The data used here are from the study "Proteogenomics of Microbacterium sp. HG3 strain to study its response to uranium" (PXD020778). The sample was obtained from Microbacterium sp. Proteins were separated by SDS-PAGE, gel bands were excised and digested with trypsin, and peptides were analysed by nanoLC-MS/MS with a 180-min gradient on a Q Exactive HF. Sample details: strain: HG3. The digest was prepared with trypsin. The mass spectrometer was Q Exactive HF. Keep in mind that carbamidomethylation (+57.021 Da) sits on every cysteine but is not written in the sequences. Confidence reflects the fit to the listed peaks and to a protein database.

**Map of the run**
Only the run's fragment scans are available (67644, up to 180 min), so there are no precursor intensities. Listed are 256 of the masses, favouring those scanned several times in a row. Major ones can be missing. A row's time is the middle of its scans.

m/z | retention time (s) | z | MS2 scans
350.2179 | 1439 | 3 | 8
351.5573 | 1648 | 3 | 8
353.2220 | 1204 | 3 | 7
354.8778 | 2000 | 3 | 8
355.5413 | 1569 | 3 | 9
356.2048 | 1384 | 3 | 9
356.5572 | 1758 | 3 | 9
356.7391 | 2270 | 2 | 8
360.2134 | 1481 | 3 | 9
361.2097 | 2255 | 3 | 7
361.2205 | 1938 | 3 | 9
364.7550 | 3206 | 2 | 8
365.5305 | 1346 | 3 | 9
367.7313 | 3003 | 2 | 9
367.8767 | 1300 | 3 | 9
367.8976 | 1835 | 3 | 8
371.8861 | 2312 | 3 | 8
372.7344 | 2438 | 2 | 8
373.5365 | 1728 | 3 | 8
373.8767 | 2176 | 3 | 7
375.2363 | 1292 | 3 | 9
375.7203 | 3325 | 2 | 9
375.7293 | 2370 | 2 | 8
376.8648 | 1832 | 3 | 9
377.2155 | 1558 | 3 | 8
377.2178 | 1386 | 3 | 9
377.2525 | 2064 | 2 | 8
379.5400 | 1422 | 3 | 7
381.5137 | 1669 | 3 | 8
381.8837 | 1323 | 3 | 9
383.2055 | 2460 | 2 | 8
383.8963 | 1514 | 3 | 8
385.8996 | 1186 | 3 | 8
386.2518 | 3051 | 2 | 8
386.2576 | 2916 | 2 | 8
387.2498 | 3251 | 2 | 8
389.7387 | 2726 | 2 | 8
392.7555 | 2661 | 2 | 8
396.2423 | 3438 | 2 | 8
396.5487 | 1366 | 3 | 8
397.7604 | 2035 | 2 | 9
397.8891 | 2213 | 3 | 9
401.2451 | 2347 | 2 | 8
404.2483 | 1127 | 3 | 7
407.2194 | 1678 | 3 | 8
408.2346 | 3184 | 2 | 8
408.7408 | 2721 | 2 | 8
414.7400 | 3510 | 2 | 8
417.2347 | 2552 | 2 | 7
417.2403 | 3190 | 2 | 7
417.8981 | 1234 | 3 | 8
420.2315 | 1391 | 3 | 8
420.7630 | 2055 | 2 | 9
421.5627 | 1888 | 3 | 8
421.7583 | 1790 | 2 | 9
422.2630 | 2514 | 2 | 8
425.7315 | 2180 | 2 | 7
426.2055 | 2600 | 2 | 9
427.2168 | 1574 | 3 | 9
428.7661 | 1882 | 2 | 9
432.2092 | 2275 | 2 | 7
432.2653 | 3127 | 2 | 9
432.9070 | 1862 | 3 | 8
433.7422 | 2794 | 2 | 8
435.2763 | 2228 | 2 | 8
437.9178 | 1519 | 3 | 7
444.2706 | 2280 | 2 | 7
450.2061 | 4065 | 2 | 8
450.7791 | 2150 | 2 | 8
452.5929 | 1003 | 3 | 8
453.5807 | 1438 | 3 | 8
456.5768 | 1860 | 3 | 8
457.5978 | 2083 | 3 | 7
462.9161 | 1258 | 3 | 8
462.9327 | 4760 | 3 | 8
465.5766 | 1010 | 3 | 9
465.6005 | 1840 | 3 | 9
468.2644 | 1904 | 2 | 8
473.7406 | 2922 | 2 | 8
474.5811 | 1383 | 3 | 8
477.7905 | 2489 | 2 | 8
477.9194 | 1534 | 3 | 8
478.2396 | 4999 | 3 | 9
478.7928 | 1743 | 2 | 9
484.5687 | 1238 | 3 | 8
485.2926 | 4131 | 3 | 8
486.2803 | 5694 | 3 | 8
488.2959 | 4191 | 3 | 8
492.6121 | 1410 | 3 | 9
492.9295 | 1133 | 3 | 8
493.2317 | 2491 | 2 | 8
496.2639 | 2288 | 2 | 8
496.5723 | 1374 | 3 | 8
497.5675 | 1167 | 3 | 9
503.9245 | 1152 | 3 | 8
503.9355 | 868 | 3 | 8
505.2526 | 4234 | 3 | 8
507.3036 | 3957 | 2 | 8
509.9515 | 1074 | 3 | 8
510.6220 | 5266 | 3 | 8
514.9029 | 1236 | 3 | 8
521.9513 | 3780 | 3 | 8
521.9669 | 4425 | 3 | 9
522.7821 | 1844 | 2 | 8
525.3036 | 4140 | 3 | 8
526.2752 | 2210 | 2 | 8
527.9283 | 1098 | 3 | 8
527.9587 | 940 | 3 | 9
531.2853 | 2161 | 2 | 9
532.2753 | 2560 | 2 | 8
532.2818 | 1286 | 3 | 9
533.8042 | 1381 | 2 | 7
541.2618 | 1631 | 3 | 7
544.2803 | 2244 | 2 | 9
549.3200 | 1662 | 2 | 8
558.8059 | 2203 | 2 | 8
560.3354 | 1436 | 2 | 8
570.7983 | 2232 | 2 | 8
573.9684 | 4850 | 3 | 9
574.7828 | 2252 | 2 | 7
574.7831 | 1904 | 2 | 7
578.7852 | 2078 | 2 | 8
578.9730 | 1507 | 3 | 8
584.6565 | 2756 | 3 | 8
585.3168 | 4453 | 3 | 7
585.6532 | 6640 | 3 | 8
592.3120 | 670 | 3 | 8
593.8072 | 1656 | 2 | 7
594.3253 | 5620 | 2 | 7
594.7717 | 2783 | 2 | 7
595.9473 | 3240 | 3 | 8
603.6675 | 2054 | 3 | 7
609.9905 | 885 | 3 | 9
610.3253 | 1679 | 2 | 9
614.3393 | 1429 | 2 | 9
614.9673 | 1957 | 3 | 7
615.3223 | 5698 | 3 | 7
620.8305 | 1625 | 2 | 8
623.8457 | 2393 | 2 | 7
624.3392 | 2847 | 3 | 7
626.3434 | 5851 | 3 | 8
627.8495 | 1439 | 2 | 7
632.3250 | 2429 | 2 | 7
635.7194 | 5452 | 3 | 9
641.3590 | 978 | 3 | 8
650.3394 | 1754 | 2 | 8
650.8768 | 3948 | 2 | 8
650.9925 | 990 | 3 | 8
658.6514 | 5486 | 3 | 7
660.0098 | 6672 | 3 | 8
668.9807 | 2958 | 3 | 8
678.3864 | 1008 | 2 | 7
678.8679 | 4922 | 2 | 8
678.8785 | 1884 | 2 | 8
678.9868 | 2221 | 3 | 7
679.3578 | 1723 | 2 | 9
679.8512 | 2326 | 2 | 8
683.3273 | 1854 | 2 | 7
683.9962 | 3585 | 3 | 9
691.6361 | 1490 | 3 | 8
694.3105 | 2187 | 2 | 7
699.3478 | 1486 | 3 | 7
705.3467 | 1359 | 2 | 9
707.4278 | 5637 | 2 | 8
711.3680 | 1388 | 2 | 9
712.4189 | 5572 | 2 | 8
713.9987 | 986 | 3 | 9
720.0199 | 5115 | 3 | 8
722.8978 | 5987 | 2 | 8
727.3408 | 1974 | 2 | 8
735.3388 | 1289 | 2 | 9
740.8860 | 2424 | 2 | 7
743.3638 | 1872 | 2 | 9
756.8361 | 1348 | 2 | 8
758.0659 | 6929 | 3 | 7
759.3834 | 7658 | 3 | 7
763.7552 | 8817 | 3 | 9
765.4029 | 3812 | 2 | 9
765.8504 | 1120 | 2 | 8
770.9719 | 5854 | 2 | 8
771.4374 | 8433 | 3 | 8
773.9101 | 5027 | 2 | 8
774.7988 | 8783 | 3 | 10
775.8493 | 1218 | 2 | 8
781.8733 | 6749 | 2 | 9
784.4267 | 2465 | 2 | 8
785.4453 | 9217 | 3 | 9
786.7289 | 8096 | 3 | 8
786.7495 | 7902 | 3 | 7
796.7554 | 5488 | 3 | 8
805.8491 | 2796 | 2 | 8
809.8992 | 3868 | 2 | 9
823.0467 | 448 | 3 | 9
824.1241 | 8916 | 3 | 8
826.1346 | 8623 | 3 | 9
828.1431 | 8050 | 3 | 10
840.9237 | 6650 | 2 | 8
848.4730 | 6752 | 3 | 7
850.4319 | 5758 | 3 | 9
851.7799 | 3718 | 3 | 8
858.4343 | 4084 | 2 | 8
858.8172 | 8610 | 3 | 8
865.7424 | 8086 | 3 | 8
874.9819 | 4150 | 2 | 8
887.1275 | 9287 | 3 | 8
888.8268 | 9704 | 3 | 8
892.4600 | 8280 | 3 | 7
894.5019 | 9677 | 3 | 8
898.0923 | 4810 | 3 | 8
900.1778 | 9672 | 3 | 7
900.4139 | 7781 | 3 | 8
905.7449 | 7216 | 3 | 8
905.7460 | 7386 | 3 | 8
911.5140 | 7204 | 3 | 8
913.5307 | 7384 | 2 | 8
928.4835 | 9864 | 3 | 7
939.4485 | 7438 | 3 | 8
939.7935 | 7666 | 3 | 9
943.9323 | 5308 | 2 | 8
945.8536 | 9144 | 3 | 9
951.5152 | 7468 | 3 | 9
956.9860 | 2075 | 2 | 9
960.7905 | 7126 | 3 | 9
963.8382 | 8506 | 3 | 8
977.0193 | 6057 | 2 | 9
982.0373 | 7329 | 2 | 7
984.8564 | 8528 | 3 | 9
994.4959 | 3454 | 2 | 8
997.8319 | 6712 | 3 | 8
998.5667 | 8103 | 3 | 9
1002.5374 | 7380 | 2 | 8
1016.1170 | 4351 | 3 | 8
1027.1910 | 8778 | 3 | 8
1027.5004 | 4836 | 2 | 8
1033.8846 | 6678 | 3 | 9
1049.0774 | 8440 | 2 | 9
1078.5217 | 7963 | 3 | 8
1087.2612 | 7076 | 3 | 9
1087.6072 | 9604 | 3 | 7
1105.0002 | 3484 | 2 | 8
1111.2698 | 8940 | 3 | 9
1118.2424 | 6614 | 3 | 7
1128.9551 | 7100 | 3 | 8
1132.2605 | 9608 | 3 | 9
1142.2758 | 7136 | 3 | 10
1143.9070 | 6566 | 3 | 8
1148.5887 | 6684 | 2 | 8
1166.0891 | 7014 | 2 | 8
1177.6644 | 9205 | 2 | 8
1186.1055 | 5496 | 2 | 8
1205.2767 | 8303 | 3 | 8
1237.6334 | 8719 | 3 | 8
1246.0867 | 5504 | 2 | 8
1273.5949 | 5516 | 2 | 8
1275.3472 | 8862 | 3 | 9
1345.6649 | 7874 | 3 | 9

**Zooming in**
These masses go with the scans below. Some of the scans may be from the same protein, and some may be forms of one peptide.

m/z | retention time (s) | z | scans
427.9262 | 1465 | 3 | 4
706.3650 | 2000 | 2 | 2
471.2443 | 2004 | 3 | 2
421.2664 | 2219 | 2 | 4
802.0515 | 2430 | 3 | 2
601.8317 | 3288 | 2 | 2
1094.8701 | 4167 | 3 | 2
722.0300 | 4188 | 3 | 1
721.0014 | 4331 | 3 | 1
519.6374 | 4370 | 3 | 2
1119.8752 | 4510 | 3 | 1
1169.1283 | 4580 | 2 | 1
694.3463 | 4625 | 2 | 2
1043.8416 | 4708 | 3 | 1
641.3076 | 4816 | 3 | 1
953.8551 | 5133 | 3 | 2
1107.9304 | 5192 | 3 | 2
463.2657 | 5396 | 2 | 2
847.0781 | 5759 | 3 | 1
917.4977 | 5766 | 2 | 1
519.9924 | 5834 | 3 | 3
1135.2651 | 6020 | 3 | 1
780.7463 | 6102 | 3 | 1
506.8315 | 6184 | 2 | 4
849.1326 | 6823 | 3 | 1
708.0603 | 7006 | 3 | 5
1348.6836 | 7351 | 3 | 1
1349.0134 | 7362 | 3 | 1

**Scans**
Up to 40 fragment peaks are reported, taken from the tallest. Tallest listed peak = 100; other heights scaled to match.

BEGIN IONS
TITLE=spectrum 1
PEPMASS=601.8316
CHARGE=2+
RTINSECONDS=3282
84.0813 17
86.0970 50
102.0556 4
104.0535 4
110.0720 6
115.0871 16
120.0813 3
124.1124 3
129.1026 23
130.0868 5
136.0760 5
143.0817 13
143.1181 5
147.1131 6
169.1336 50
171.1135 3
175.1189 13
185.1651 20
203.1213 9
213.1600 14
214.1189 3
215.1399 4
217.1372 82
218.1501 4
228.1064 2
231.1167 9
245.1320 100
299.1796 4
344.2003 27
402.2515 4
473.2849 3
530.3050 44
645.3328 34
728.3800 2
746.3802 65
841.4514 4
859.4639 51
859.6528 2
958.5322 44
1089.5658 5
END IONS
Top hit: IMVLTN[Deamidated]GAGGIR
Confidence in the match: almost certain
Next best: none found
From: Purine-nucleoside phosphorylase (NMQ05_06340, A0ACD4BA13, Microbacterium maritypicum)
Matched peaks: 86.0970 -> immonium L/I | 104.0535 -> immonium M | 143.1181 -> internal GI-CO | 171.1135 -> internal GI | 175.1189 -> y1 | 185.1651 -> internal VL-CO | 203.1213 -> internal MV-CO | 213.1600 -> internal VL | 215.1399 -> internal LT | 217.1372 -> a2 | 231.1167 -> internal MV | 245.1320 -> b2 | 344.2003 -> b3 | 473.2849 -> y5 | 530.3050 -> y6 | 645.3328 -> y7 | 746.3802 -> y8 | 841.4514 -> y9-H2O | 859.4639 -> y9 | 958.5322 -> y10 | 1089.5658 -> y11

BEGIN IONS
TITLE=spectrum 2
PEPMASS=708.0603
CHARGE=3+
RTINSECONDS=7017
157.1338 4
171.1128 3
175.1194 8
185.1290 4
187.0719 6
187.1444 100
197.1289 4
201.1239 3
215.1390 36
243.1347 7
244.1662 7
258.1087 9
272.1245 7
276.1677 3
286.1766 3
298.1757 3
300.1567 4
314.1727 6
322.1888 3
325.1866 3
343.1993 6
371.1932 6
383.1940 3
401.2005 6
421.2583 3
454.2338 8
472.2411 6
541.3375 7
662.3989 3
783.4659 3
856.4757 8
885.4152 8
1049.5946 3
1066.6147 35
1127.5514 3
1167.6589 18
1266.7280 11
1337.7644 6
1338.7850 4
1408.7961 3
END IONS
Top hit: TLADAIEAAVTPLGHLQVFR
Confidence in the match: almost certain
Next best: none found
Matched peaks: 157.1338 -> internal LA-CO | 171.1128 -> internal AV | 175.1194 -> y1 | 185.1290 -> internal LA | 187.0719 -> internal AD | 187.1444 -> a2 | 197.1289 -> b2-H2O | 201.1239 -> internal VT | 215.1390 -> b2 | 243.1347 -> internal IE | 258.1087 -> internal ADA | 272.1245 -> internal EAA | 286.1766 -> b3 | 298.1757 -> internal VTP | 300.1567 -> internal LAD | 314.1727 -> internal AIE | 322.1888 -> y2 | 343.1993 -> internal AAVT | 371.1932 -> internal LADA | 383.1940 -> b4-H2O | 401.2005 -> b4 | 421.2583 -> y3 | 454.2338 -> b5-H2O | 472.2411 -> b5 | 662.3989 -> y5 | 856.4757 -> y7 | 1049.5946 -> y9-NH3 | 1066.6147 -> y9 | 1167.6589 -> y10 | 1266.7280 -> y11 | 1337.7644 -> y12 | 1408.7961 -> y13

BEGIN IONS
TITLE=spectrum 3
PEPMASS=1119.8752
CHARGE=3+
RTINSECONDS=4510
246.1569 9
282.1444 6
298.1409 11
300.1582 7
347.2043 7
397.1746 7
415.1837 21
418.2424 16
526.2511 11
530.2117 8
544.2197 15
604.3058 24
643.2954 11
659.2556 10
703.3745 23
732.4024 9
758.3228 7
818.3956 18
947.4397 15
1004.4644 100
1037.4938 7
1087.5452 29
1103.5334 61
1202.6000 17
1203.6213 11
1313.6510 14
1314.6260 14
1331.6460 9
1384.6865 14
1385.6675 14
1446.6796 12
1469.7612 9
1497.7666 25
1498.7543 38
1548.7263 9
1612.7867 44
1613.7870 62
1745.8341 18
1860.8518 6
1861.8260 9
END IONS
Top hit: LAYLDRPEEPEAIDPTTDEVVGEDVGEATAR
Confidence in the match: almost certain
Next best: none found
Matched peaks: 246.1569 -> y2 | 298.1409 -> internal PEA | 300.1582 -> internal AID | 347.2043 -> y3 | 415.1837 -> internal DPTT | 418.2424 -> y4 | 526.2511 -> internal PEAID | 604.3058 -> y6 | 643.2954 -> internal PTTDEV | 703.3745 -> y7 | 732.4024 -> b6 | 818.3956 -> y8 | 947.4397 -> y9 | 1004.4644 -> y10 | 1087.5452 -> b9 | 1103.5334 -> y11 | 1202.6000 -> y12 | 1313.6510 -> b11 | 1314.6260 -> y13-NH3 | 1331.6460 -> y13 | 1384.6865 -> b12 | 1446.6796 -> y14 | 1469.7612 -> a13 | 1497.7666 -> b13 | 1612.7867 -> b14 | 1613.7870 -> b14 isotope | 1745.8341 -> y17 | 1860.8518 -> y18

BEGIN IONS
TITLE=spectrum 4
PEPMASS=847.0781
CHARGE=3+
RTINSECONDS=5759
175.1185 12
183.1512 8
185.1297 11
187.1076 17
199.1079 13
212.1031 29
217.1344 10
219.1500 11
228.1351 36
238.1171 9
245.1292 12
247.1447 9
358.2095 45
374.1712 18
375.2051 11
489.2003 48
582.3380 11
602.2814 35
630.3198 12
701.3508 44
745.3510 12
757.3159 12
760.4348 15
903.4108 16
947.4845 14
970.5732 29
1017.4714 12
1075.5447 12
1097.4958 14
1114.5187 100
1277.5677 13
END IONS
Top hit: unassigned

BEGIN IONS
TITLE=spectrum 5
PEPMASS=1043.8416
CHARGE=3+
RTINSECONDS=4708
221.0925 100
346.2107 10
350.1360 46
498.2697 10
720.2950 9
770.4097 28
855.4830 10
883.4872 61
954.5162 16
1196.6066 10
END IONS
Top hit: GYEVDSSVIDGPQSVVWDEAENRLHAQK selected as M+1
Confidence in the match: about even
Next best: GYEVDSSVIDGPQSVVWDEAEN[Deamidated]RLHAQK, less likely
Deamidation and a 13C precursor both add about 1 Da.
From: Ornithine carbamoyltransferase (argF, A0ACD4B9J5, Microbacterium maritypicum), if the peptide is right
Matched peaks for the first candidate: 221.0925 -> b2 | 346.2107 -> y3 | 350.1360 -> b3 | 498.2697 -> y8++ | 720.2950 -> b7-H2O

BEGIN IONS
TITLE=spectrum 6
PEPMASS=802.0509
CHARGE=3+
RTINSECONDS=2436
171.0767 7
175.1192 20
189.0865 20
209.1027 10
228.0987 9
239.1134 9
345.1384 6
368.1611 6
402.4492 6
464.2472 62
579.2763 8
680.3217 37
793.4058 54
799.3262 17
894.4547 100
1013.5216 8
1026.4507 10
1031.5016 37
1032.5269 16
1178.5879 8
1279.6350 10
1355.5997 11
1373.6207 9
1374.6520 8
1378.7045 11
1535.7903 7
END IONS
Top hit: STGGETEHAGVVTFHTLTDTSTR
Confidence in the match: almost certain
Next best: none found
Matched peaks: 171.0767 -> b2-H2O | 175.1192 -> y1 | 189.0865 -> b2 | 209.1027 -> internal HA | 228.0987 -> b3-H2O | 239.1134 -> internal HT | 345.1384 -> internal TGGE | 464.2472 -> y4 | 579.2763 -> y5 | 680.3217 -> y6 | 793.4058 -> y7 | 799.3262 -> b8 | 894.4547 -> y8 | 1026.4507 -> b11 | 1031.5016 -> y9 | 1178.5879 -> y10 | 1279.6350 -> y11 | 1355.5997 -> b14-H2O | 1373.6207 -> b14 | 1378.7045 -> y12

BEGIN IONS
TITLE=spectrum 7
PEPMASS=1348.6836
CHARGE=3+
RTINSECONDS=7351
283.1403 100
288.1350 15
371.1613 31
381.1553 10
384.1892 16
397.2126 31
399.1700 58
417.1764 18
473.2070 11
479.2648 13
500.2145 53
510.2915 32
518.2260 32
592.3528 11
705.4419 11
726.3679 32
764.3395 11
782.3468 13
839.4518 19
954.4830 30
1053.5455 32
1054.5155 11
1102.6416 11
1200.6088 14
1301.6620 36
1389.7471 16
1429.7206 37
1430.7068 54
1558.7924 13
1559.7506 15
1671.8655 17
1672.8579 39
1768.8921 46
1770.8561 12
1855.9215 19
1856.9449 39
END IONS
Top hit: ETWTPGQPVLISDHINLTADSPLEGATFVDLTDLYSK
Confidence in the match: highly likely
Next best: none found
From: Purine-nucleoside phosphorylase (NMQ05_06340, A0ACD4BA13, Microbacterium maritypicum)
Matched peaks: 283.1403 -> internal PGQ | 288.1350 -> internal TW | 384.1892 -> internal TPGQ | 397.2126 -> y3 | 399.1700 -> b3-H2O | 417.1764 -> b3 | 479.2648 -> internal PGQPV | 500.2145 -> b4-H2O | 510.2915 -> y4 | 518.2260 -> b4 | 726.3679 -> y6 | 782.3468 -> b7-H2O | 839.4518 -> y7 | 954.4830 -> y8 | 1053.5455 -> y9 | 1200.6088 -> y10 | 1301.6620 -> y11 | 1429.7206 -> y13 | 1558.7924 -> y14 | 1671.8655 -> y15 | 1768.8921 -> y16 | 1770.8561 -> b16-H2O | 1855.9215 -> y17

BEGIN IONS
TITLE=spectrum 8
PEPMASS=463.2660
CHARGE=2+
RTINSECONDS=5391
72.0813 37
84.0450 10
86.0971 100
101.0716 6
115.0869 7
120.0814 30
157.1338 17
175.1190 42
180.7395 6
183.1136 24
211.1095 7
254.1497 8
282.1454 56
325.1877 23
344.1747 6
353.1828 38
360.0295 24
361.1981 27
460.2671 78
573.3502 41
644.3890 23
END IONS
Top hit: [Gln->pyro-Glu]-QVAAIVWR
Confidence in the match: almost certain
Next best: none found
From: Ornithine carbamoyltransferase (argF, A0ACD4B9J5, Microbacterium maritypicum)
Matched peaks: 72.0813 -> immonium V | 84.0450 -> a1 | 86.0971 -> immonium L/I | 101.0716 -> immonium Q | 175.1190 -> y1 | 183.1136 -> a2 | 211.1095 -> b2 | 254.1497 -> a3 | 282.1454 -> b3 | 325.1877 -> a4 | 344.1747 -> y2-NH3 | 353.1828 -> b4 | 361.1981 -> y2 | 460.2671 -> y3 | 573.3502 -> y4 | 644.3890 -> y5

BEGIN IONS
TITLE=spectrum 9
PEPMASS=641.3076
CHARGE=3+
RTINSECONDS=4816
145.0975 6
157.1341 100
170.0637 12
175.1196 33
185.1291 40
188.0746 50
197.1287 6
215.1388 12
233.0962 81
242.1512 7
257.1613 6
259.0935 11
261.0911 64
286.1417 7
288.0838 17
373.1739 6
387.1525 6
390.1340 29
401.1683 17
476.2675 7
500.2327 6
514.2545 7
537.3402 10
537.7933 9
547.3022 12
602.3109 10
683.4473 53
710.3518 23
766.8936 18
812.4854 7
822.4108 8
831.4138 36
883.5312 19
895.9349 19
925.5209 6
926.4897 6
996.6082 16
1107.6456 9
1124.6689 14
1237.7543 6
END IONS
Top hit: MEELTDEERELAAMVR
Confidence in the match: almost certain
Next best: none found
Matched peaks: 175.1196 -> y1 | 197.1287 -> internal LT-H2O | 215.1388 -> internal LT | 233.0962 -> a2 | 257.1613 -> y2-NH3 | 259.0935 -> internal EE | 261.0911 -> b2 | 390.1340 -> b3 | 476.2675 -> y4 | 537.7933 -> y9++ | 547.3022 -> y5 | 602.3109 -> y10++ | 710.3518 -> y12++ | 766.8936 -> y13++ | 822.4108 -> y14-H2O++ | 831.4138 -> y14++ | 895.9349 -> y15++
Apparently also in the isolation window: AIVDGDLIQLAEPPTLKK, charge 3, m/z 641.04; its peaks: 185.1291 -> b2 | 683.4473 -> y6 | 812.4854 -> y7 | 883.5312 -> y8 | 996.6082 -> y9 | 1124.6689 -> y10 | 1237.7543 -> y11

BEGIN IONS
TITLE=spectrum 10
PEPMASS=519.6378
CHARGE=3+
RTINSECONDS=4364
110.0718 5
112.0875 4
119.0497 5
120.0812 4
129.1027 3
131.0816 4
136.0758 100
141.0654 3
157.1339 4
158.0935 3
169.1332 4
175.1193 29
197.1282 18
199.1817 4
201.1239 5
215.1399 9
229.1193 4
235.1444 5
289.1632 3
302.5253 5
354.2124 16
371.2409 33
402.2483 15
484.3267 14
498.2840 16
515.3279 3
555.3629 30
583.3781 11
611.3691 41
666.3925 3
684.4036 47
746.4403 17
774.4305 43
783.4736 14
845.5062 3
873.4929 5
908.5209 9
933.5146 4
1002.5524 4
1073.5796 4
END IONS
Top hit: RLPMLYVEAIPVR
Confidence in the match: highly likely
Next best: none found
From: NUDIX hydrolase family protein (NMQ05_15010, A0ACD4B4R2, Microbacterium maritypicum)
Matched peaks: 112.0875 -> immonium R-NH3 | 136.0758 -> immonium Y | 158.0935 -> y1-NH3 | 169.1332 -> internal PV-CO | 175.1193 -> y1 | 197.1282 -> internal PV | 201.1239 -> internal VE-CO | 229.1193 -> internal VE | 354.2124 -> y3-NH3 | 371.2409 -> y3 | 484.3267 -> y4 | 498.2840 -> b4 | 555.3629 -> y5 | 583.3781 -> a5 | 611.3691 -> b5 | 666.3925 -> y6-H2O | 684.4036 -> y6 | 746.4403 -> a6 | 774.4305 -> b6 | 783.4736 -> y7 | 845.5062 -> a7 | 873.4929 -> b7 | 1002.5524 -> b8 | 1073.5796 -> b9

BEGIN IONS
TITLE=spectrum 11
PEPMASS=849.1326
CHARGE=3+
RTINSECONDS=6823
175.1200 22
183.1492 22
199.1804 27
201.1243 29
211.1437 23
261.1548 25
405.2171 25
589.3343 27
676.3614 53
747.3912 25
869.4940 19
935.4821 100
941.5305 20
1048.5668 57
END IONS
Top hit: VSFAVGIADLGGSPLIISTASSQLGGK
Confidence in the match: highly likely
Next best: none found
From: Ornithine carbamoyltransferase (argF, A0ACD4B9J5, Microbacterium maritypicum)
Matched peaks: 183.1492 -> internal PL-CO | 201.1243 -> internal IS | 211.1437 -> internal PL | 261.1548 -> y3 | 405.2171 -> b4 | 589.3343 -> y6 | 676.3614 -> y7 | 747.3912 -> y8 | 935.4821 -> y10 | 1048.5668 -> y11

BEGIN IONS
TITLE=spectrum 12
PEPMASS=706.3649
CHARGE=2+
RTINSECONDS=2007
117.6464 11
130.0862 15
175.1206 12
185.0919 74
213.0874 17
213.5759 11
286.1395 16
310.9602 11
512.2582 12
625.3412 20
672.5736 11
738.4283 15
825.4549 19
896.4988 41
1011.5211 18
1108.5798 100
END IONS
Top hit: TTTPDASLLEHAR
Confidence in the match: almost certain
Next best: none found
Matched peaks: 175.1206 -> y1 | 185.0919 -> b2-H2O | 213.0874 -> internal PD | 286.1395 -> b3-H2O | 512.2582 -> y4 | 625.3412 -> y5 | 738.4283 -> y6 | 825.4549 -> y7 | 896.4988 -> y8 | 1011.5211 -> y9 | 1108.5798 -> y10

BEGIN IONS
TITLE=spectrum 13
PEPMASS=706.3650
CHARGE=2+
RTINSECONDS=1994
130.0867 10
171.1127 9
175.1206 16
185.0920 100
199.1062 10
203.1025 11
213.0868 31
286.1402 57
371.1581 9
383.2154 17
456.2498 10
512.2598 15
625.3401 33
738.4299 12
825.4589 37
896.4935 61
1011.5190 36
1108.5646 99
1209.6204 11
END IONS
Same precursor as scan 12 and at about the same time. Recurring here: scan 12's y1, y4, y5, y6, y7, y8, y9 and y10.
Top hit: TTTPDASLLEHAR
Confidence in the match: almost certain
Next best: none found
Matched peaks: 171.1127 -> internal TP-CO | 175.1206 -> y1 | 185.0920 -> b2-H2O | 199.1062 -> internal TP | 203.1025 -> b2 | 213.0868 -> internal PD | 286.1402 -> b3-H2O | 371.1581 -> internal PDAS | 383.2154 -> y3 | 512.2598 -> y4 | 625.3401 -> y5 | 738.4299 -> y6 | 825.4589 -> y7 | 896.4935 -> y8 | 1011.5190 -> y9 | 1108.5646 -> y10 | 1209.6204 -> y11

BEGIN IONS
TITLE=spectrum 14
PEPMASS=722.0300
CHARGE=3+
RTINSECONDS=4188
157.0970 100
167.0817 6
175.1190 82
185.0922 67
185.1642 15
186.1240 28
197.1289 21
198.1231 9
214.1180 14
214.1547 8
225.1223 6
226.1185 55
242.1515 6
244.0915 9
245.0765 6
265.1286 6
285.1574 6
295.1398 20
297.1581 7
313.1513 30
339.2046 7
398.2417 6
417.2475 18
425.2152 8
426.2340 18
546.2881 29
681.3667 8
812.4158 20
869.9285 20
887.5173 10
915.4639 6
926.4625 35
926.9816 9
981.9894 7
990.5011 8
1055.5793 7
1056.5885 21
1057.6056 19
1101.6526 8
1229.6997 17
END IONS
Top hit: SPQLDEQWHLLRDEIER
Confidence in the match: highly likely
Next best: none found
From: 2-oxoisovalerate dehydrogenase subunit alpha (PWF71_05135, A0AAJ5VD54, Microbacterium maritypicum)
Matched peaks: 157.0970 -> a2 | 167.0817 -> b2-H2O | 175.1190 -> y1 | 185.0922 -> b2 | 198.1231 -> internal PQ-CO | 214.1547 -> internal QL-CO | 226.1185 -> internal PQ | 242.1515 -> internal QL | 245.0765 -> internal DE | 285.1574 -> a3 | 295.1398 -> b3-H2O | 313.1513 -> b3 | 339.2046 -> internal PQL | 398.2417 -> a4 | 417.2475 -> y3 | 426.2340 -> b4 | 546.2881 -> y4 | 812.4158 -> y12++ | 869.9285 -> y13++ | 926.4625 -> y14++ | 981.9894 -> y15-NH3++ | 990.5011 -> y15++

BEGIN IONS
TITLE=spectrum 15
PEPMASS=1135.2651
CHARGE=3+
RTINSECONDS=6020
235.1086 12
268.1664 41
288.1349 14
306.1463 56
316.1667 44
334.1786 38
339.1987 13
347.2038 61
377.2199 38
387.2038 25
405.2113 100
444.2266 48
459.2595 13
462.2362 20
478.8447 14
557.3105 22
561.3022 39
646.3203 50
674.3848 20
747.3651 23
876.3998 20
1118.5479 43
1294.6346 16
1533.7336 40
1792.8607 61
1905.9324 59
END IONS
Top hit: VSFAVGIADLGGSPLIISTASSQLGGKETPSDTAR selected as M+1
Confidence in the match: highly likely
Next best: none found
From: Ornithine carbamoyltransferase (argF, A0ACD4B9J5, Microbacterium maritypicum)
Matched peaks: 235.1086 -> internal SF | 288.1349 -> internal SFA-H2O | 306.1463 -> internal SFA | 316.1667 -> b3-H2O | 334.1786 -> b3 | 347.2038 -> y3 | 377.2199 -> a4 | 387.2038 -> b4-H2O | 405.2113 -> b4 | 444.2266 -> y4-H2O | 462.2362 -> y4 | 561.3022 -> b6 | 646.3203 -> y6 | 674.3848 -> b7 | 747.3651 -> y7 | 876.3998 -> y8 | 1118.5479 -> y11 | 1533.7336 -> y15 | 1792.8607 -> y18 | 1905.9324 -> y19

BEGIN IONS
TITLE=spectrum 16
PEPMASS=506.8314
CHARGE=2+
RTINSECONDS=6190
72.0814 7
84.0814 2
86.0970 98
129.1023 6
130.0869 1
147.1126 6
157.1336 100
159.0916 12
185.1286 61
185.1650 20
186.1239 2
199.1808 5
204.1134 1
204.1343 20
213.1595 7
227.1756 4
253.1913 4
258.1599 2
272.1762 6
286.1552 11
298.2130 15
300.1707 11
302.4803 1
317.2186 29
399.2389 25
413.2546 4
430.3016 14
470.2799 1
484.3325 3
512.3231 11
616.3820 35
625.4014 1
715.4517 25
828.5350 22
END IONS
Top hit: ALLVWLLGK
Confidence in the match: almost certain
Next best: none found
From: Ornithine carbamoyltransferase (argF, A0ACD4B9J5, Microbacterium maritypicum)
Matched peaks: 72.0814 -> immonium V | 84.0814 -> immonium K-NH3 | 86.0970 -> immonium L/I | 129.1023 -> y1-H2O | 130.0869 -> y1-NH3 | 147.1126 -> y1 | 157.1336 -> a2 | 159.0916 -> immonium W | 185.1286 -> b2 | 185.1650 -> internal LV-CO | 186.1239 -> y2-H2O | 199.1808 -> internal LL-CO | 204.1343 -> y2 | 213.1595 -> internal LV | 227.1756 -> internal LL | 258.1599 -> internal VW-CO | 272.1762 -> internal WL-CO | 286.1552 -> internal VW | 298.2130 -> b3 | 300.1707 -> internal WL | 317.2186 -> y3 | 399.2389 -> internal LVW | 413.2546 -> internal WLL | 430.3016 -> y4 | 470.2799 -> internal WLLG | 512.3231 -> internal LLVW | 616.3820 -> y5 | 715.4517 -> y6 | 828.5350 -> y7

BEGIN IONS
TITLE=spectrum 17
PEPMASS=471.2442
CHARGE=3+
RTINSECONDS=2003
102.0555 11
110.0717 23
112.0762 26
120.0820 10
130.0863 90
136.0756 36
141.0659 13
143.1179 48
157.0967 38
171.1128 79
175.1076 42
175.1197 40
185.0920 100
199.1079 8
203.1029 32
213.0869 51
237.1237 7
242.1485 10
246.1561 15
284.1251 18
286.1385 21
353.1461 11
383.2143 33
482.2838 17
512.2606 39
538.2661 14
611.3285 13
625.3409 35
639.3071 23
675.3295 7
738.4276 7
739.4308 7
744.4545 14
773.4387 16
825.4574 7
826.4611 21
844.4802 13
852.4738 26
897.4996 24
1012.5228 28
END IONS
The same neutral mass as scan 12, at another charge and at about the same time. Recurring here: that scan's y1, y4, y5, y6 and y7.
Top hit: TTTPDASLLEHAR
Confidence in the match: almost certain
Next best: none found
Matched peaks: 102.0555 -> immonium E | 110.0717 -> immonium H | 175.1076 -> a2 | 175.1197 -> y1 | 185.0920 -> b2-H2O | 203.1029 -> b2 | 246.1561 -> y2 | 284.1251 -> internal PDA | 286.1385 -> b3-H2O | 383.2143 -> y3 | 512.2606 -> y4 | 625.3409 -> y5 | 738.4276 -> y6 | 825.4574 -> y7

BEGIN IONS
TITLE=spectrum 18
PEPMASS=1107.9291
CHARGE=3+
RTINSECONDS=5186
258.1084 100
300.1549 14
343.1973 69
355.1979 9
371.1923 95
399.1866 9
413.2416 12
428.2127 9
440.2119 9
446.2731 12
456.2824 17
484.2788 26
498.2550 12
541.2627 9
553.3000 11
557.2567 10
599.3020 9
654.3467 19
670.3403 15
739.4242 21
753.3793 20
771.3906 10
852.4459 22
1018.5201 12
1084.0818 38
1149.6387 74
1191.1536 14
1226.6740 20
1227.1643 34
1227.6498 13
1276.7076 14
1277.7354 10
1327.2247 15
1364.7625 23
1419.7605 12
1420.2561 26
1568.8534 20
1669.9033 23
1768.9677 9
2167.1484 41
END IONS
Top hit: AADIIGETVATIPATEVTGFSKPALEGHVGTLR
Confidence in the match: almost certain
Next best: none found
From: Purine-nucleoside phosphorylase (NMQ05_06340, A0ACD4BA13, Microbacterium maritypicum)
Matched peaks: 258.1084 -> b3 | 300.1549 -> internal ADI | 343.1973 -> a4 | 371.1923 -> b4 | 399.1866 -> internal PATE | 413.2416 -> internal ADII | 446.2731 -> y4 | 456.2824 -> a5 | 484.2788 -> b5 | 498.2550 -> internal PATEV | 599.3020 -> internal PATEVT | 670.3403 -> b7 | 739.4242 -> y7 | 753.3793 -> b8-H2O | 771.3906 -> b8 | 852.4459 -> b9-H2O | 1084.0818 -> y21++ | 1149.6387 -> y11 | 1191.1536 -> y23++ | 1226.6740 -> y24++ | 1227.6498 -> b25++ | 1277.7354 -> y12 | 1364.7625 -> y13 | 1419.7605 -> y28++ | 1420.2561 -> y28++ isotope | 1568.8534 -> y15 | 1669.9033 -> y16 | 1768.9677 -> y17 | 2167.1484 -> y21

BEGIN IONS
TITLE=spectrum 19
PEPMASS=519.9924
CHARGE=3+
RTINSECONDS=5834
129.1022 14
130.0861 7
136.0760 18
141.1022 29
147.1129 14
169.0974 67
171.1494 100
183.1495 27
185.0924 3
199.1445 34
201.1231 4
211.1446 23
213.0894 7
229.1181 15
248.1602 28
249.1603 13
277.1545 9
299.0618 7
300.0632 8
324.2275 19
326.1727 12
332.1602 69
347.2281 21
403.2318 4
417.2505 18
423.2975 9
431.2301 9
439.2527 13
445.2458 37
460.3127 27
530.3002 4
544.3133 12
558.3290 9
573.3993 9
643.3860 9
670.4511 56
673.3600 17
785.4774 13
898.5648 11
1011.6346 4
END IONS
Top hit: none found

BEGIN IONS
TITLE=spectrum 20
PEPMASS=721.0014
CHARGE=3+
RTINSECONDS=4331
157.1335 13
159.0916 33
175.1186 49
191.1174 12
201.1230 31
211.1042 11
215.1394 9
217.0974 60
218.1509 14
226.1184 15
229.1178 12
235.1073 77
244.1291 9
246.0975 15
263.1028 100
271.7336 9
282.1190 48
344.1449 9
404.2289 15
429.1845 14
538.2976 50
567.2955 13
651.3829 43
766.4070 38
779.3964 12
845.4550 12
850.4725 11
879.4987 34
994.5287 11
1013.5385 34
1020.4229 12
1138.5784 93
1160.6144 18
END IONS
Top hit: FDLDSSDDKGSDLDLTVYR
Confidence in the match: highly likely
Next best: none found
From: S8 family serine peptidase (F6W70_11985, A0AAD3X0M3, Microbacterium maritypicum)
Matched peaks: 175.1186 -> y1 | 201.1230 -> internal TV | 215.1394 -> internal LT | 229.1178 -> internal DL | 235.1073 -> a2 | 244.1291 -> internal DK | 263.1028 -> b2 | 344.1449 -> internal DLD | 538.2976 -> y4 | 651.3829 -> y5 | 766.4070 -> y6 | 879.4987 -> y7 | 994.5287 -> y8 | 1138.5784 -> y10

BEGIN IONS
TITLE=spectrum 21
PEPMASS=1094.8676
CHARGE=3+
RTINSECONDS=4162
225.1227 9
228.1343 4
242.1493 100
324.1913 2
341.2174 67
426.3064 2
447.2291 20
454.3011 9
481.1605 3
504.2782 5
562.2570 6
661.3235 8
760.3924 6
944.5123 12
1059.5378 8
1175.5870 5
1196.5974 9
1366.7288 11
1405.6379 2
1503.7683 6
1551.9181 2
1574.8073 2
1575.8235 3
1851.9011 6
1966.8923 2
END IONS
Top hit: IQVIYSDDPATIDYNAHGIHDAIVVDNTGR
Confidence in the match: highly likely
Next best: none found
Matched peaks: 225.1227 -> b2-NH3 | 228.1343 -> internal QV | 242.1493 -> b2 | 324.1913 -> b3-NH3 | 341.2174 -> b3 | 426.3064 -> a4 | 447.2291 -> y4 | 454.3011 -> b4 | 504.2782 -> internal QVIY | 562.2570 -> y5 | 661.3235 -> y6 | 760.3924 -> y7 | 944.5123 -> y9 | 1059.5378 -> y10 | 1196.5974 -> y11 | 1503.7683 -> y14 | 1574.8073 -> y15 | 1575.8235 -> y15 isotope | 1851.9011 -> y17

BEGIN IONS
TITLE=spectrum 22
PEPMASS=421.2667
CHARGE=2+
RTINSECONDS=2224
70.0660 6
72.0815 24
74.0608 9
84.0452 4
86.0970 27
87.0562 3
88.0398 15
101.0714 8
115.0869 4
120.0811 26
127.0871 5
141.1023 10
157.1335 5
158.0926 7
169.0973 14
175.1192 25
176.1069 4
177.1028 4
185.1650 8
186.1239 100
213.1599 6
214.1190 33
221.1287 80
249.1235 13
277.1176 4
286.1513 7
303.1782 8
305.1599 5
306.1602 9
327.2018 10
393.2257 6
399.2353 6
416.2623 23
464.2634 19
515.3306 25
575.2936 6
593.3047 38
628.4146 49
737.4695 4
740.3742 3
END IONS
Top hit: NVLVIGAR
Confidence in the match: almost certain
Next best: none found
From: Purine-nucleoside phosphorylase (NMQ05_06340, A0ACD4BA13, Microbacterium maritypicum)
Matched peaks: 72.0815 -> immonium V | 86.0970 -> immonium L/I | 87.0562 -> a1 | 158.0926 -> y1-NH3 | 175.1192 -> y1 | 185.1650 -> internal VL-CO | 186.1239 -> a2 | 213.1599 -> internal VL | 214.1190 -> b2 | 286.1513 -> y3-NH3 | 303.1782 -> y3 | 327.2018 -> b3 | 399.2353 -> y4-NH3 | 416.2623 -> y4 | 515.3306 -> y5 | 628.4146 -> y6

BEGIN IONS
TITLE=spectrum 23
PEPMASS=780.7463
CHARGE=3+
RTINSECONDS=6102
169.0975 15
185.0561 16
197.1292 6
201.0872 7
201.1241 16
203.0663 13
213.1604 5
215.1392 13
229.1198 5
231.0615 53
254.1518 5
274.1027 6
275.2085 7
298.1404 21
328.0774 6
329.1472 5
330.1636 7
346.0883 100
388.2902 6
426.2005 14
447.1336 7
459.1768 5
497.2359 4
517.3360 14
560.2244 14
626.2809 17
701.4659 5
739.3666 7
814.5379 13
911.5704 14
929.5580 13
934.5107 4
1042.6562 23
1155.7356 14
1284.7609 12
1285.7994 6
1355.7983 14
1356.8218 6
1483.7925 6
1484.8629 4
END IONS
Top hit: DDDLTPAEQAEILDLAIELKK
Confidence in the match: almost certain
Next best: none found
From: Ornithine carbamoyltransferase (argF, A0ACD4B9J5, Microbacterium maritypicum)
Matched peaks: 169.0975 -> internal PA | 197.1292 -> internal LT-H2O | 201.0872 -> internal AE | 201.1241 -> internal DL-CO | 203.0663 -> a2 | 215.1392 -> internal LT | 229.1198 -> internal DL | 231.0615 -> b2 | 275.2085 -> y2 | 298.1404 -> internal PAE | 328.0774 -> b3-H2O | 329.1472 -> internal AEQ | 330.1636 -> internal DLT | 346.0883 -> b3 | 388.2902 -> y3 | 426.2005 -> internal PAEQ | 459.1768 -> b4 | 497.2359 -> internal PAEQA | 517.3360 -> y4 | 560.2244 -> b5 | 626.2809 -> internal PAEQAE | 701.4659 -> y6 | 814.5379 -> y7 | 911.5704 -> y8-H2O | 929.5580 -> y8 | 1042.6562 -> y9 | 1155.7356 -> y10 | 1284.7609 -> y11 | 1355.7983 -> y12

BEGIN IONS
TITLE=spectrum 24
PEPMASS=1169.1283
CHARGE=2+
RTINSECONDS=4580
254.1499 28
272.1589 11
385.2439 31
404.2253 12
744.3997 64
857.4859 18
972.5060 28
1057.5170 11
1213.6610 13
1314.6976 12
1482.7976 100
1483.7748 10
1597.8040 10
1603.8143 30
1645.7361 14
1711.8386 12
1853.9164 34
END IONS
Top hit: VTALVAANDPATGAIDLPGSVQTR
Confidence in the match: almost certain
Next best: none found
Matched peaks: 254.1499 -> b3-H2O | 272.1589 -> b3 | 385.2439 -> b4 | 404.2253 -> y3 | 744.3997 -> y7 | 857.4859 -> y8 | 972.5060 -> y9 | 1213.6610 -> y12 | 1314.6976 -> y13 | 1482.7976 -> y15 | 1597.8040 -> y16 | 1711.8386 -> y17 | 1853.9164 -> y19

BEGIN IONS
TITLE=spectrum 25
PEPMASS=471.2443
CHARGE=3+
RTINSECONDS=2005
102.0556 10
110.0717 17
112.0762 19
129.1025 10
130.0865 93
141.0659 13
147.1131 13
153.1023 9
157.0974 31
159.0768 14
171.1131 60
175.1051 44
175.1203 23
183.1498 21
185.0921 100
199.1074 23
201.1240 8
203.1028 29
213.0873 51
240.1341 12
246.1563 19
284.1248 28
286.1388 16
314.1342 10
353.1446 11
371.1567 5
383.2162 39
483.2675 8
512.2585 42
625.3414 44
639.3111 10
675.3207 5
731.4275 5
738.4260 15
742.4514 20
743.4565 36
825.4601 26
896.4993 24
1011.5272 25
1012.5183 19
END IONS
Same precursor as scan 17 and at about the same time. The peaks in common include that scan's b2, y1, y2, y3, y4, y5, y6 and y7.
Top hit: TTTPDASLLEHAR
Confidence in the match: almost certain
Next best: none found
Matched peaks: 102.0556 -> immonium E | 110.0717 -> immonium H | 141.0659 -> internal AS-H2O | 159.0768 -> internal AS | 171.1131 -> internal TP-CO | 175.1051 -> a2 | 175.1203 -> y1 | 185.0921 -> b2-H2O | 199.1074 -> internal TP | 201.1240 -> internal SL | 203.1028 -> b2 | 213.0873 -> internal PD | 246.1563 -> y2 | 284.1248 -> internal PDA | 286.1388 -> b3-H2O | 314.1342 -> internal TPD | 371.1567 -> internal PDAS | 383.2162 -> y3 | 512.2585 -> y4 | 625.3414 -> y5 | 738.4260 -> y6 | 825.4601 -> y7 | 896.4993 -> y8 | 1011.5272 -> y9

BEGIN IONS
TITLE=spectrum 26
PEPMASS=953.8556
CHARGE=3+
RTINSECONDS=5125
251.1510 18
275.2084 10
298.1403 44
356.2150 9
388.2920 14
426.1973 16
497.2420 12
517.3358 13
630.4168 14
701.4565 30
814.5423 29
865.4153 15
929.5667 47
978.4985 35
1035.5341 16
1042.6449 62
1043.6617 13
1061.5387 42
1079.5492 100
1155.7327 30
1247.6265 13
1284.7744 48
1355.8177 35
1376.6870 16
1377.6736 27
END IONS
Against scan 23, the neutral mass is about 519.33 Da heavier. The peaks in common include that scan's y4, y6, y7, y8, y9, y10, y11 and y12. Moved by the same mass: scan 23's b3 to 865.4153 (b7 here), b4 to 978.4985 (b8 here), b5 to 1079.5492 (b9 here).
Top hit: HLLRDDDLTPAEQAEILDLAIELKK
Confidence in the match: almost certain
Next best: none found
From: Ornithine carbamoyltransferase (argF, A0ACD4B9J5, Microbacterium maritypicum)
Matched peaks: 251.1510 -> b2 | 275.2084 -> y2 | 298.1403 -> internal PAE | 388.2920 -> y3 | 426.1973 -> internal PAEQ | 517.3358 -> y4 | 630.4168 -> y5 | 701.4565 -> y6 | 814.5423 -> y7 | 865.4153 -> b7 | 929.5667 -> y8 | 978.4985 -> b8 | 1042.6449 -> y9 | 1061.5387 -> b9-H2O | 1079.5492 -> b9 | 1155.7327 -> y10 | 1247.6265 -> b11 | 1284.7744 -> y11 | 1355.8177 -> y12 | 1376.6870 -> b12

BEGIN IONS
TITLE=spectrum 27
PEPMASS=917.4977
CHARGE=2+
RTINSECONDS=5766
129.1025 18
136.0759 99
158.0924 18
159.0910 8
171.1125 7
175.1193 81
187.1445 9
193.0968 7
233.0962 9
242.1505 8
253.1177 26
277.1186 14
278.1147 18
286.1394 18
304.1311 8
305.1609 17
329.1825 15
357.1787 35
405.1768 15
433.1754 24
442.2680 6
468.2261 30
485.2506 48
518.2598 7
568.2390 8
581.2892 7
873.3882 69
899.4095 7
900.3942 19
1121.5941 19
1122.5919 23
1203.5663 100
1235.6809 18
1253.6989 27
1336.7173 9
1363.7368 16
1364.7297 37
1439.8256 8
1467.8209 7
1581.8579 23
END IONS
Top hit: LGDAIEIGDRIVTIGGYA selected as M+1
Confidence in the match: about even
Next best: LGDALEIGDRIVTIGGYA selected as M+1, about even
I/L variants: identical fragment masses.
From: RDD domain-containing protein (MLI01_16180, A0A4Y4BA51, Microbacterium maritypicum)
Matched peaks for the first candidate: 136.0759 -> immonium Y | 171.1125 -> b2 | 253.1177 -> y2 | 278.1147 -> internal GGY | 286.1394 -> b3 | 329.1825 -> a4 | 357.1787 -> b4 | 581.2892 -> y6 | 1121.5941 -> y11 | 1122.5919 -> y11 isotope | 1336.7173 -> b13-NH3

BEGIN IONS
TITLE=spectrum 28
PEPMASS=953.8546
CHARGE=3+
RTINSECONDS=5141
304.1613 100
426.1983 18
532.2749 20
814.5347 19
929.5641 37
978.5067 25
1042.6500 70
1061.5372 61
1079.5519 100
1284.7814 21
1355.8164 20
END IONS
Same precursor as scan 26 and at about the same time. Shared peaks include that scan's b8, b9, y7, y8, y9, y11 and y12.
Top hit: HLLRDDDLTPAEQAEILDLAIELKK
Confidence in the match: highly likely
Next best: none found
From: Ornithine carbamoyltransferase (argF, A0ACD4B9J5, Microbacterium maritypicum)
Matched peaks: 426.1983 -> internal PAEQ | 814.5347 -> y7 | 929.5641 -> y8 | 978.5067 -> b8 | 1042.6500 -> y9 | 1061.5372 -> b9-H2O | 1079.5519 -> b9 | 1284.7814 -> y11 | 1355.8164 -> y12

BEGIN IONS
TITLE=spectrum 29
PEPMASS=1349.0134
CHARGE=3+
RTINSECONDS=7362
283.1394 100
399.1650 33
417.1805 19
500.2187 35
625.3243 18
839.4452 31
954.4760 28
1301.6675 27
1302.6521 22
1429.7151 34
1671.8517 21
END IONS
Top hit: ETWTPGQPVLISDHINLTADSPLEGATFVDLTDLYSK selected as M+1
Confidence in the match: about even
Next best: none found
From: Purine-nucleoside phosphorylase (NMQ05_06340, A0ACD4BA13, Microbacterium maritypicum), if the peptide is right
Matched peaks: 283.1394 -> internal PGQ | 399.1650 -> b3-H2O | 417.1805 -> b3 | 500.2187 -> b4-H2O | 625.3243 -> y5 | 839.4452 -> y7 | 954.4760 -> y8 | 1301.6675 -> y11 | 1429.7151 -> y13 | 1671.8517 -> y15

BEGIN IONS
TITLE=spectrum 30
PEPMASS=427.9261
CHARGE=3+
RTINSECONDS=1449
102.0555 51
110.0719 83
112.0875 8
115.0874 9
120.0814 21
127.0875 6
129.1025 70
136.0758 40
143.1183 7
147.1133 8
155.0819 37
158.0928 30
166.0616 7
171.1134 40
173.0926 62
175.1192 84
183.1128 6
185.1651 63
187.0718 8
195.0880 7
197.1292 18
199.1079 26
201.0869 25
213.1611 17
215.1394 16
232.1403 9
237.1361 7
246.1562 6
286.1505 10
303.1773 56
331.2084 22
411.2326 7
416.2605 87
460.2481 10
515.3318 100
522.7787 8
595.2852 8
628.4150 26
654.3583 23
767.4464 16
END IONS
Compared with scan 22, this peptide measures about 440.24 Da heavier. The peaks in common include that scan's y1, y3, y4, y5 and y6. Shifted by that mass: scan 22's b2 to 654.3583 (b7 here), b3 to 767.4464 (b8 here).
Top hit: TPGGKNVLVIGAR
Confidence in the match: almost certain
Next best: none found
From: a variant or close relative of Purine-nucleoside phosphorylase (NMQ05_06340, A0ACD4BA13, Microbacterium maritypicum)
Matched peaks: 112.0875 -> immonium R-NH3 | 127.0875 -> internal PG-CO | 155.0819 -> internal PG | 158.0928 -> y1-NH3 | 171.1134 -> a2 | 175.1192 -> y1 | 185.1651 -> internal VL-CO | 199.1079 -> b2 | 213.1611 -> internal VL | 246.1562 -> y2 | 286.1505 -> y3-NH3 | 303.1773 -> y3 | 416.2605 -> y4 | 515.3318 -> y5 | 628.4150 -> y6 | 654.3583 -> b7 | 767.4464 -> b8

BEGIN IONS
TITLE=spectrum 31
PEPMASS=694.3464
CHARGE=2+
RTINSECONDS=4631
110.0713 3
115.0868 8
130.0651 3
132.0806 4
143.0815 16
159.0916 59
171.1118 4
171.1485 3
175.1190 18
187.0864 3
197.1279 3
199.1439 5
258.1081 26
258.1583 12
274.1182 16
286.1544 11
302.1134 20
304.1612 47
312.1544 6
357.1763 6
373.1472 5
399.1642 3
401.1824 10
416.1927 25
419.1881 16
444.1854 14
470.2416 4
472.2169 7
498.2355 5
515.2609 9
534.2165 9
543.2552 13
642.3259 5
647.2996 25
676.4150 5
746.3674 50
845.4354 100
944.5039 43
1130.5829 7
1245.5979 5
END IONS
Top hit: AADWVVVIDDER
Confidence in the match: almost certain
Next best: none found
Matched peaks: 115.0868 -> a2 | 143.0815 -> b2 | 159.0916 -> immonium W | 171.1485 -> internal VV-CO | 175.1190 -> y1 | 199.1439 -> internal VV | 258.1081 -> b3 | 274.1182 -> internal DW-CO | 286.1544 -> y2-H2O | 302.1134 -> internal DW | 304.1612 -> y2 | 373.1472 -> internal ADW | 401.1824 -> internal DWV | 416.1927 -> a4 | 419.1881 -> y3 | 444.1854 -> b4 | 472.2169 -> internal ADWV | 515.2609 -> a5 | 534.2165 -> y4 | 543.2552 -> b5 | 642.3259 -> b6 | 647.2996 -> y5 | 746.3674 -> y6 | 845.4354 -> y7 | 944.5039 -> y8 | 1130.5829 -> y9

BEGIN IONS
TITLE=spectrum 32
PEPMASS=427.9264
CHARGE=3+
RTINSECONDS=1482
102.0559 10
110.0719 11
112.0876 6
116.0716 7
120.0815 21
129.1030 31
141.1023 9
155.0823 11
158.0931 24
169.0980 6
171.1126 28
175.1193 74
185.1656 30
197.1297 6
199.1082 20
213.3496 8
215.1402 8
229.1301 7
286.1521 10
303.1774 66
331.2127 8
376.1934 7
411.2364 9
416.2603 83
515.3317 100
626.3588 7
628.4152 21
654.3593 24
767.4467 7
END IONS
Same precursor as scan 30. Shared peaks include scan 30's b2, b7, b8, y1, y3, y4, y5 and y6.
Top hit: TPGGKNVLVIGAR
Confidence in the match: almost certain
Next best: none found
From: a variant or close relative of Purine-nucleoside phosphorylase (NMQ05_06340, A0ACD4BA13, Microbacterium maritypicum)
Matched peaks: 112.0876 -> immonium R-NH3 | 155.0823 -> internal PG | 158.0931 -> y1-NH3 | 171.1126 -> a2 | 175.1193 -> y1 | 199.1082 -> b2 | 229.1301 -> y2-NH3 | 286.1521 -> y3-NH3 | 303.1774 -> y3 | 416.2603 -> y4 | 515.3317 -> y5 | 626.3588 -> a7 | 628.4152 -> y6 | 654.3593 -> b7 | 767.4467 -> b8

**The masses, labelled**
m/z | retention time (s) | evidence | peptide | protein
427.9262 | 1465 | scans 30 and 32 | TPGGKNVLVIGAR | a variant or close relative of Purine-nucleoside phosphorylase (A0ACD4BA13)
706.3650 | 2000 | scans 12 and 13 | TTTPDASLLEHAR | -
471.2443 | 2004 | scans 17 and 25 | TTTPDASLLEHAR | -
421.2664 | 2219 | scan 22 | NVLVIGAR | Purine-nucleoside phosphorylase (A0ACD4BA13)
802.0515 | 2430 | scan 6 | STGGETEHAGVVTFHTLTDTSTR | -
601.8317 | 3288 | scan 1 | IMVLTN[Deamidated]GAGGIR | Purine-nucleoside phosphorylase (A0ACD4BA13)
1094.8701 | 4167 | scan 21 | IQVIYSDDPATIDYNAHGIHDAIVVDNTGR | -
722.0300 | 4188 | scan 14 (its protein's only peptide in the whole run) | SPQLDEQWHLLRDEIER | 2-oxoisovalerate dehydrogenase subunit alpha (A0AAJ5VD54) (rests on one peptide)
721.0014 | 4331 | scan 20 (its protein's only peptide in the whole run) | FDLDSSDDKGSDLDLTVYR | S8 family serine peptidase (A0AAD3X0M3) (rests on one peptide)
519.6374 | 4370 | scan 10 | RLPMLYVEAIPVR | NUDIX hydrolase family protein (A0ACD4B4R2)
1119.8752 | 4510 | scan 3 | LAYLDRPEEPEAIDPTTDEVVGEDVGEATAR | -
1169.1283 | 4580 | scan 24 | VTALVAANDPATGAIDLPGSVQTR | -
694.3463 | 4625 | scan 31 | AADWVVVIDDER | -
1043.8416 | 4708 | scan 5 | GYEVDSSVIDGPQSVVWDEAENRLHAQK selected as M+1 (uncertain) | argF, if the peptide is right
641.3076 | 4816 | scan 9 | MEELTDEERELAAMVR | -
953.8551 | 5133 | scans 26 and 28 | HLLRDDDLTPAEQAEILDLAIELKK | argF
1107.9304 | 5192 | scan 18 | AADIIGETVATIPATEVTGFSKPALEGHVGTLR | Purine-nucleoside phosphorylase (A0ACD4BA13)
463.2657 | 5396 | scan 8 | [Gln->pyro-Glu]-QVAAIVWR | argF
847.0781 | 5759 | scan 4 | not assigned | -
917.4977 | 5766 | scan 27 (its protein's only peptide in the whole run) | LGDAIEIGDRIVTIGGYA selected as M+1 (I or L uncertain) | RDD domain-containing protein (A0A4Y4BA51) (rests on one peptide)
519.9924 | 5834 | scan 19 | not assigned | -
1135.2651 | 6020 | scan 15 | VSFAVGIADLGGSPLIISTASSQLGGKETPSDTAR selected as M+1 | argF
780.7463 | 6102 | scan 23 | DDDLTPAEQAEILDLAIELKK | argF
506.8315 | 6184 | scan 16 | ALLVWLLGK | argF
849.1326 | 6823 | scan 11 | VSFAVGIADLGGSPLIISTASSQLGGK | argF
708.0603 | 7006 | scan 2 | TLADAIEAAVTPLGHLQVFR | -
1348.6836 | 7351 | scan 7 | ETWTPGQPVLISDHINLTADSPLEGATFVDLTDLYSK | Purine-nucleoside phosphorylase (A0ACD4BA13)
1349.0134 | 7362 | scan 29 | ETWTPGQPVLISDHINLTADSPLEGATFVDLTDLYSK selected as M+1 (uncertain) | Purine-nucleoside phosphorylase (A0ACD4BA13), if the peptide is right

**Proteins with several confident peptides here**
- Scans 1, 7, 18, 22, 30 and 32: 5 peptides of Purine-nucleoside phosphorylase (NMQ05_06340, A0ACD4BA13, Microbacterium maritypicum) or of its close relatives. Scan 29 may belong here too.
- Scans 8, 11, 15, 16, 23, 26 and 28: 6 peptides of Ornithine carbamoyltransferase (argF, A0ACD4B9J5, Microbacterium maritypicum). These scans cover residues 4-28, 55-89, 94-101 and 298-306 of its 309 residues. Scan 5 may belong here too.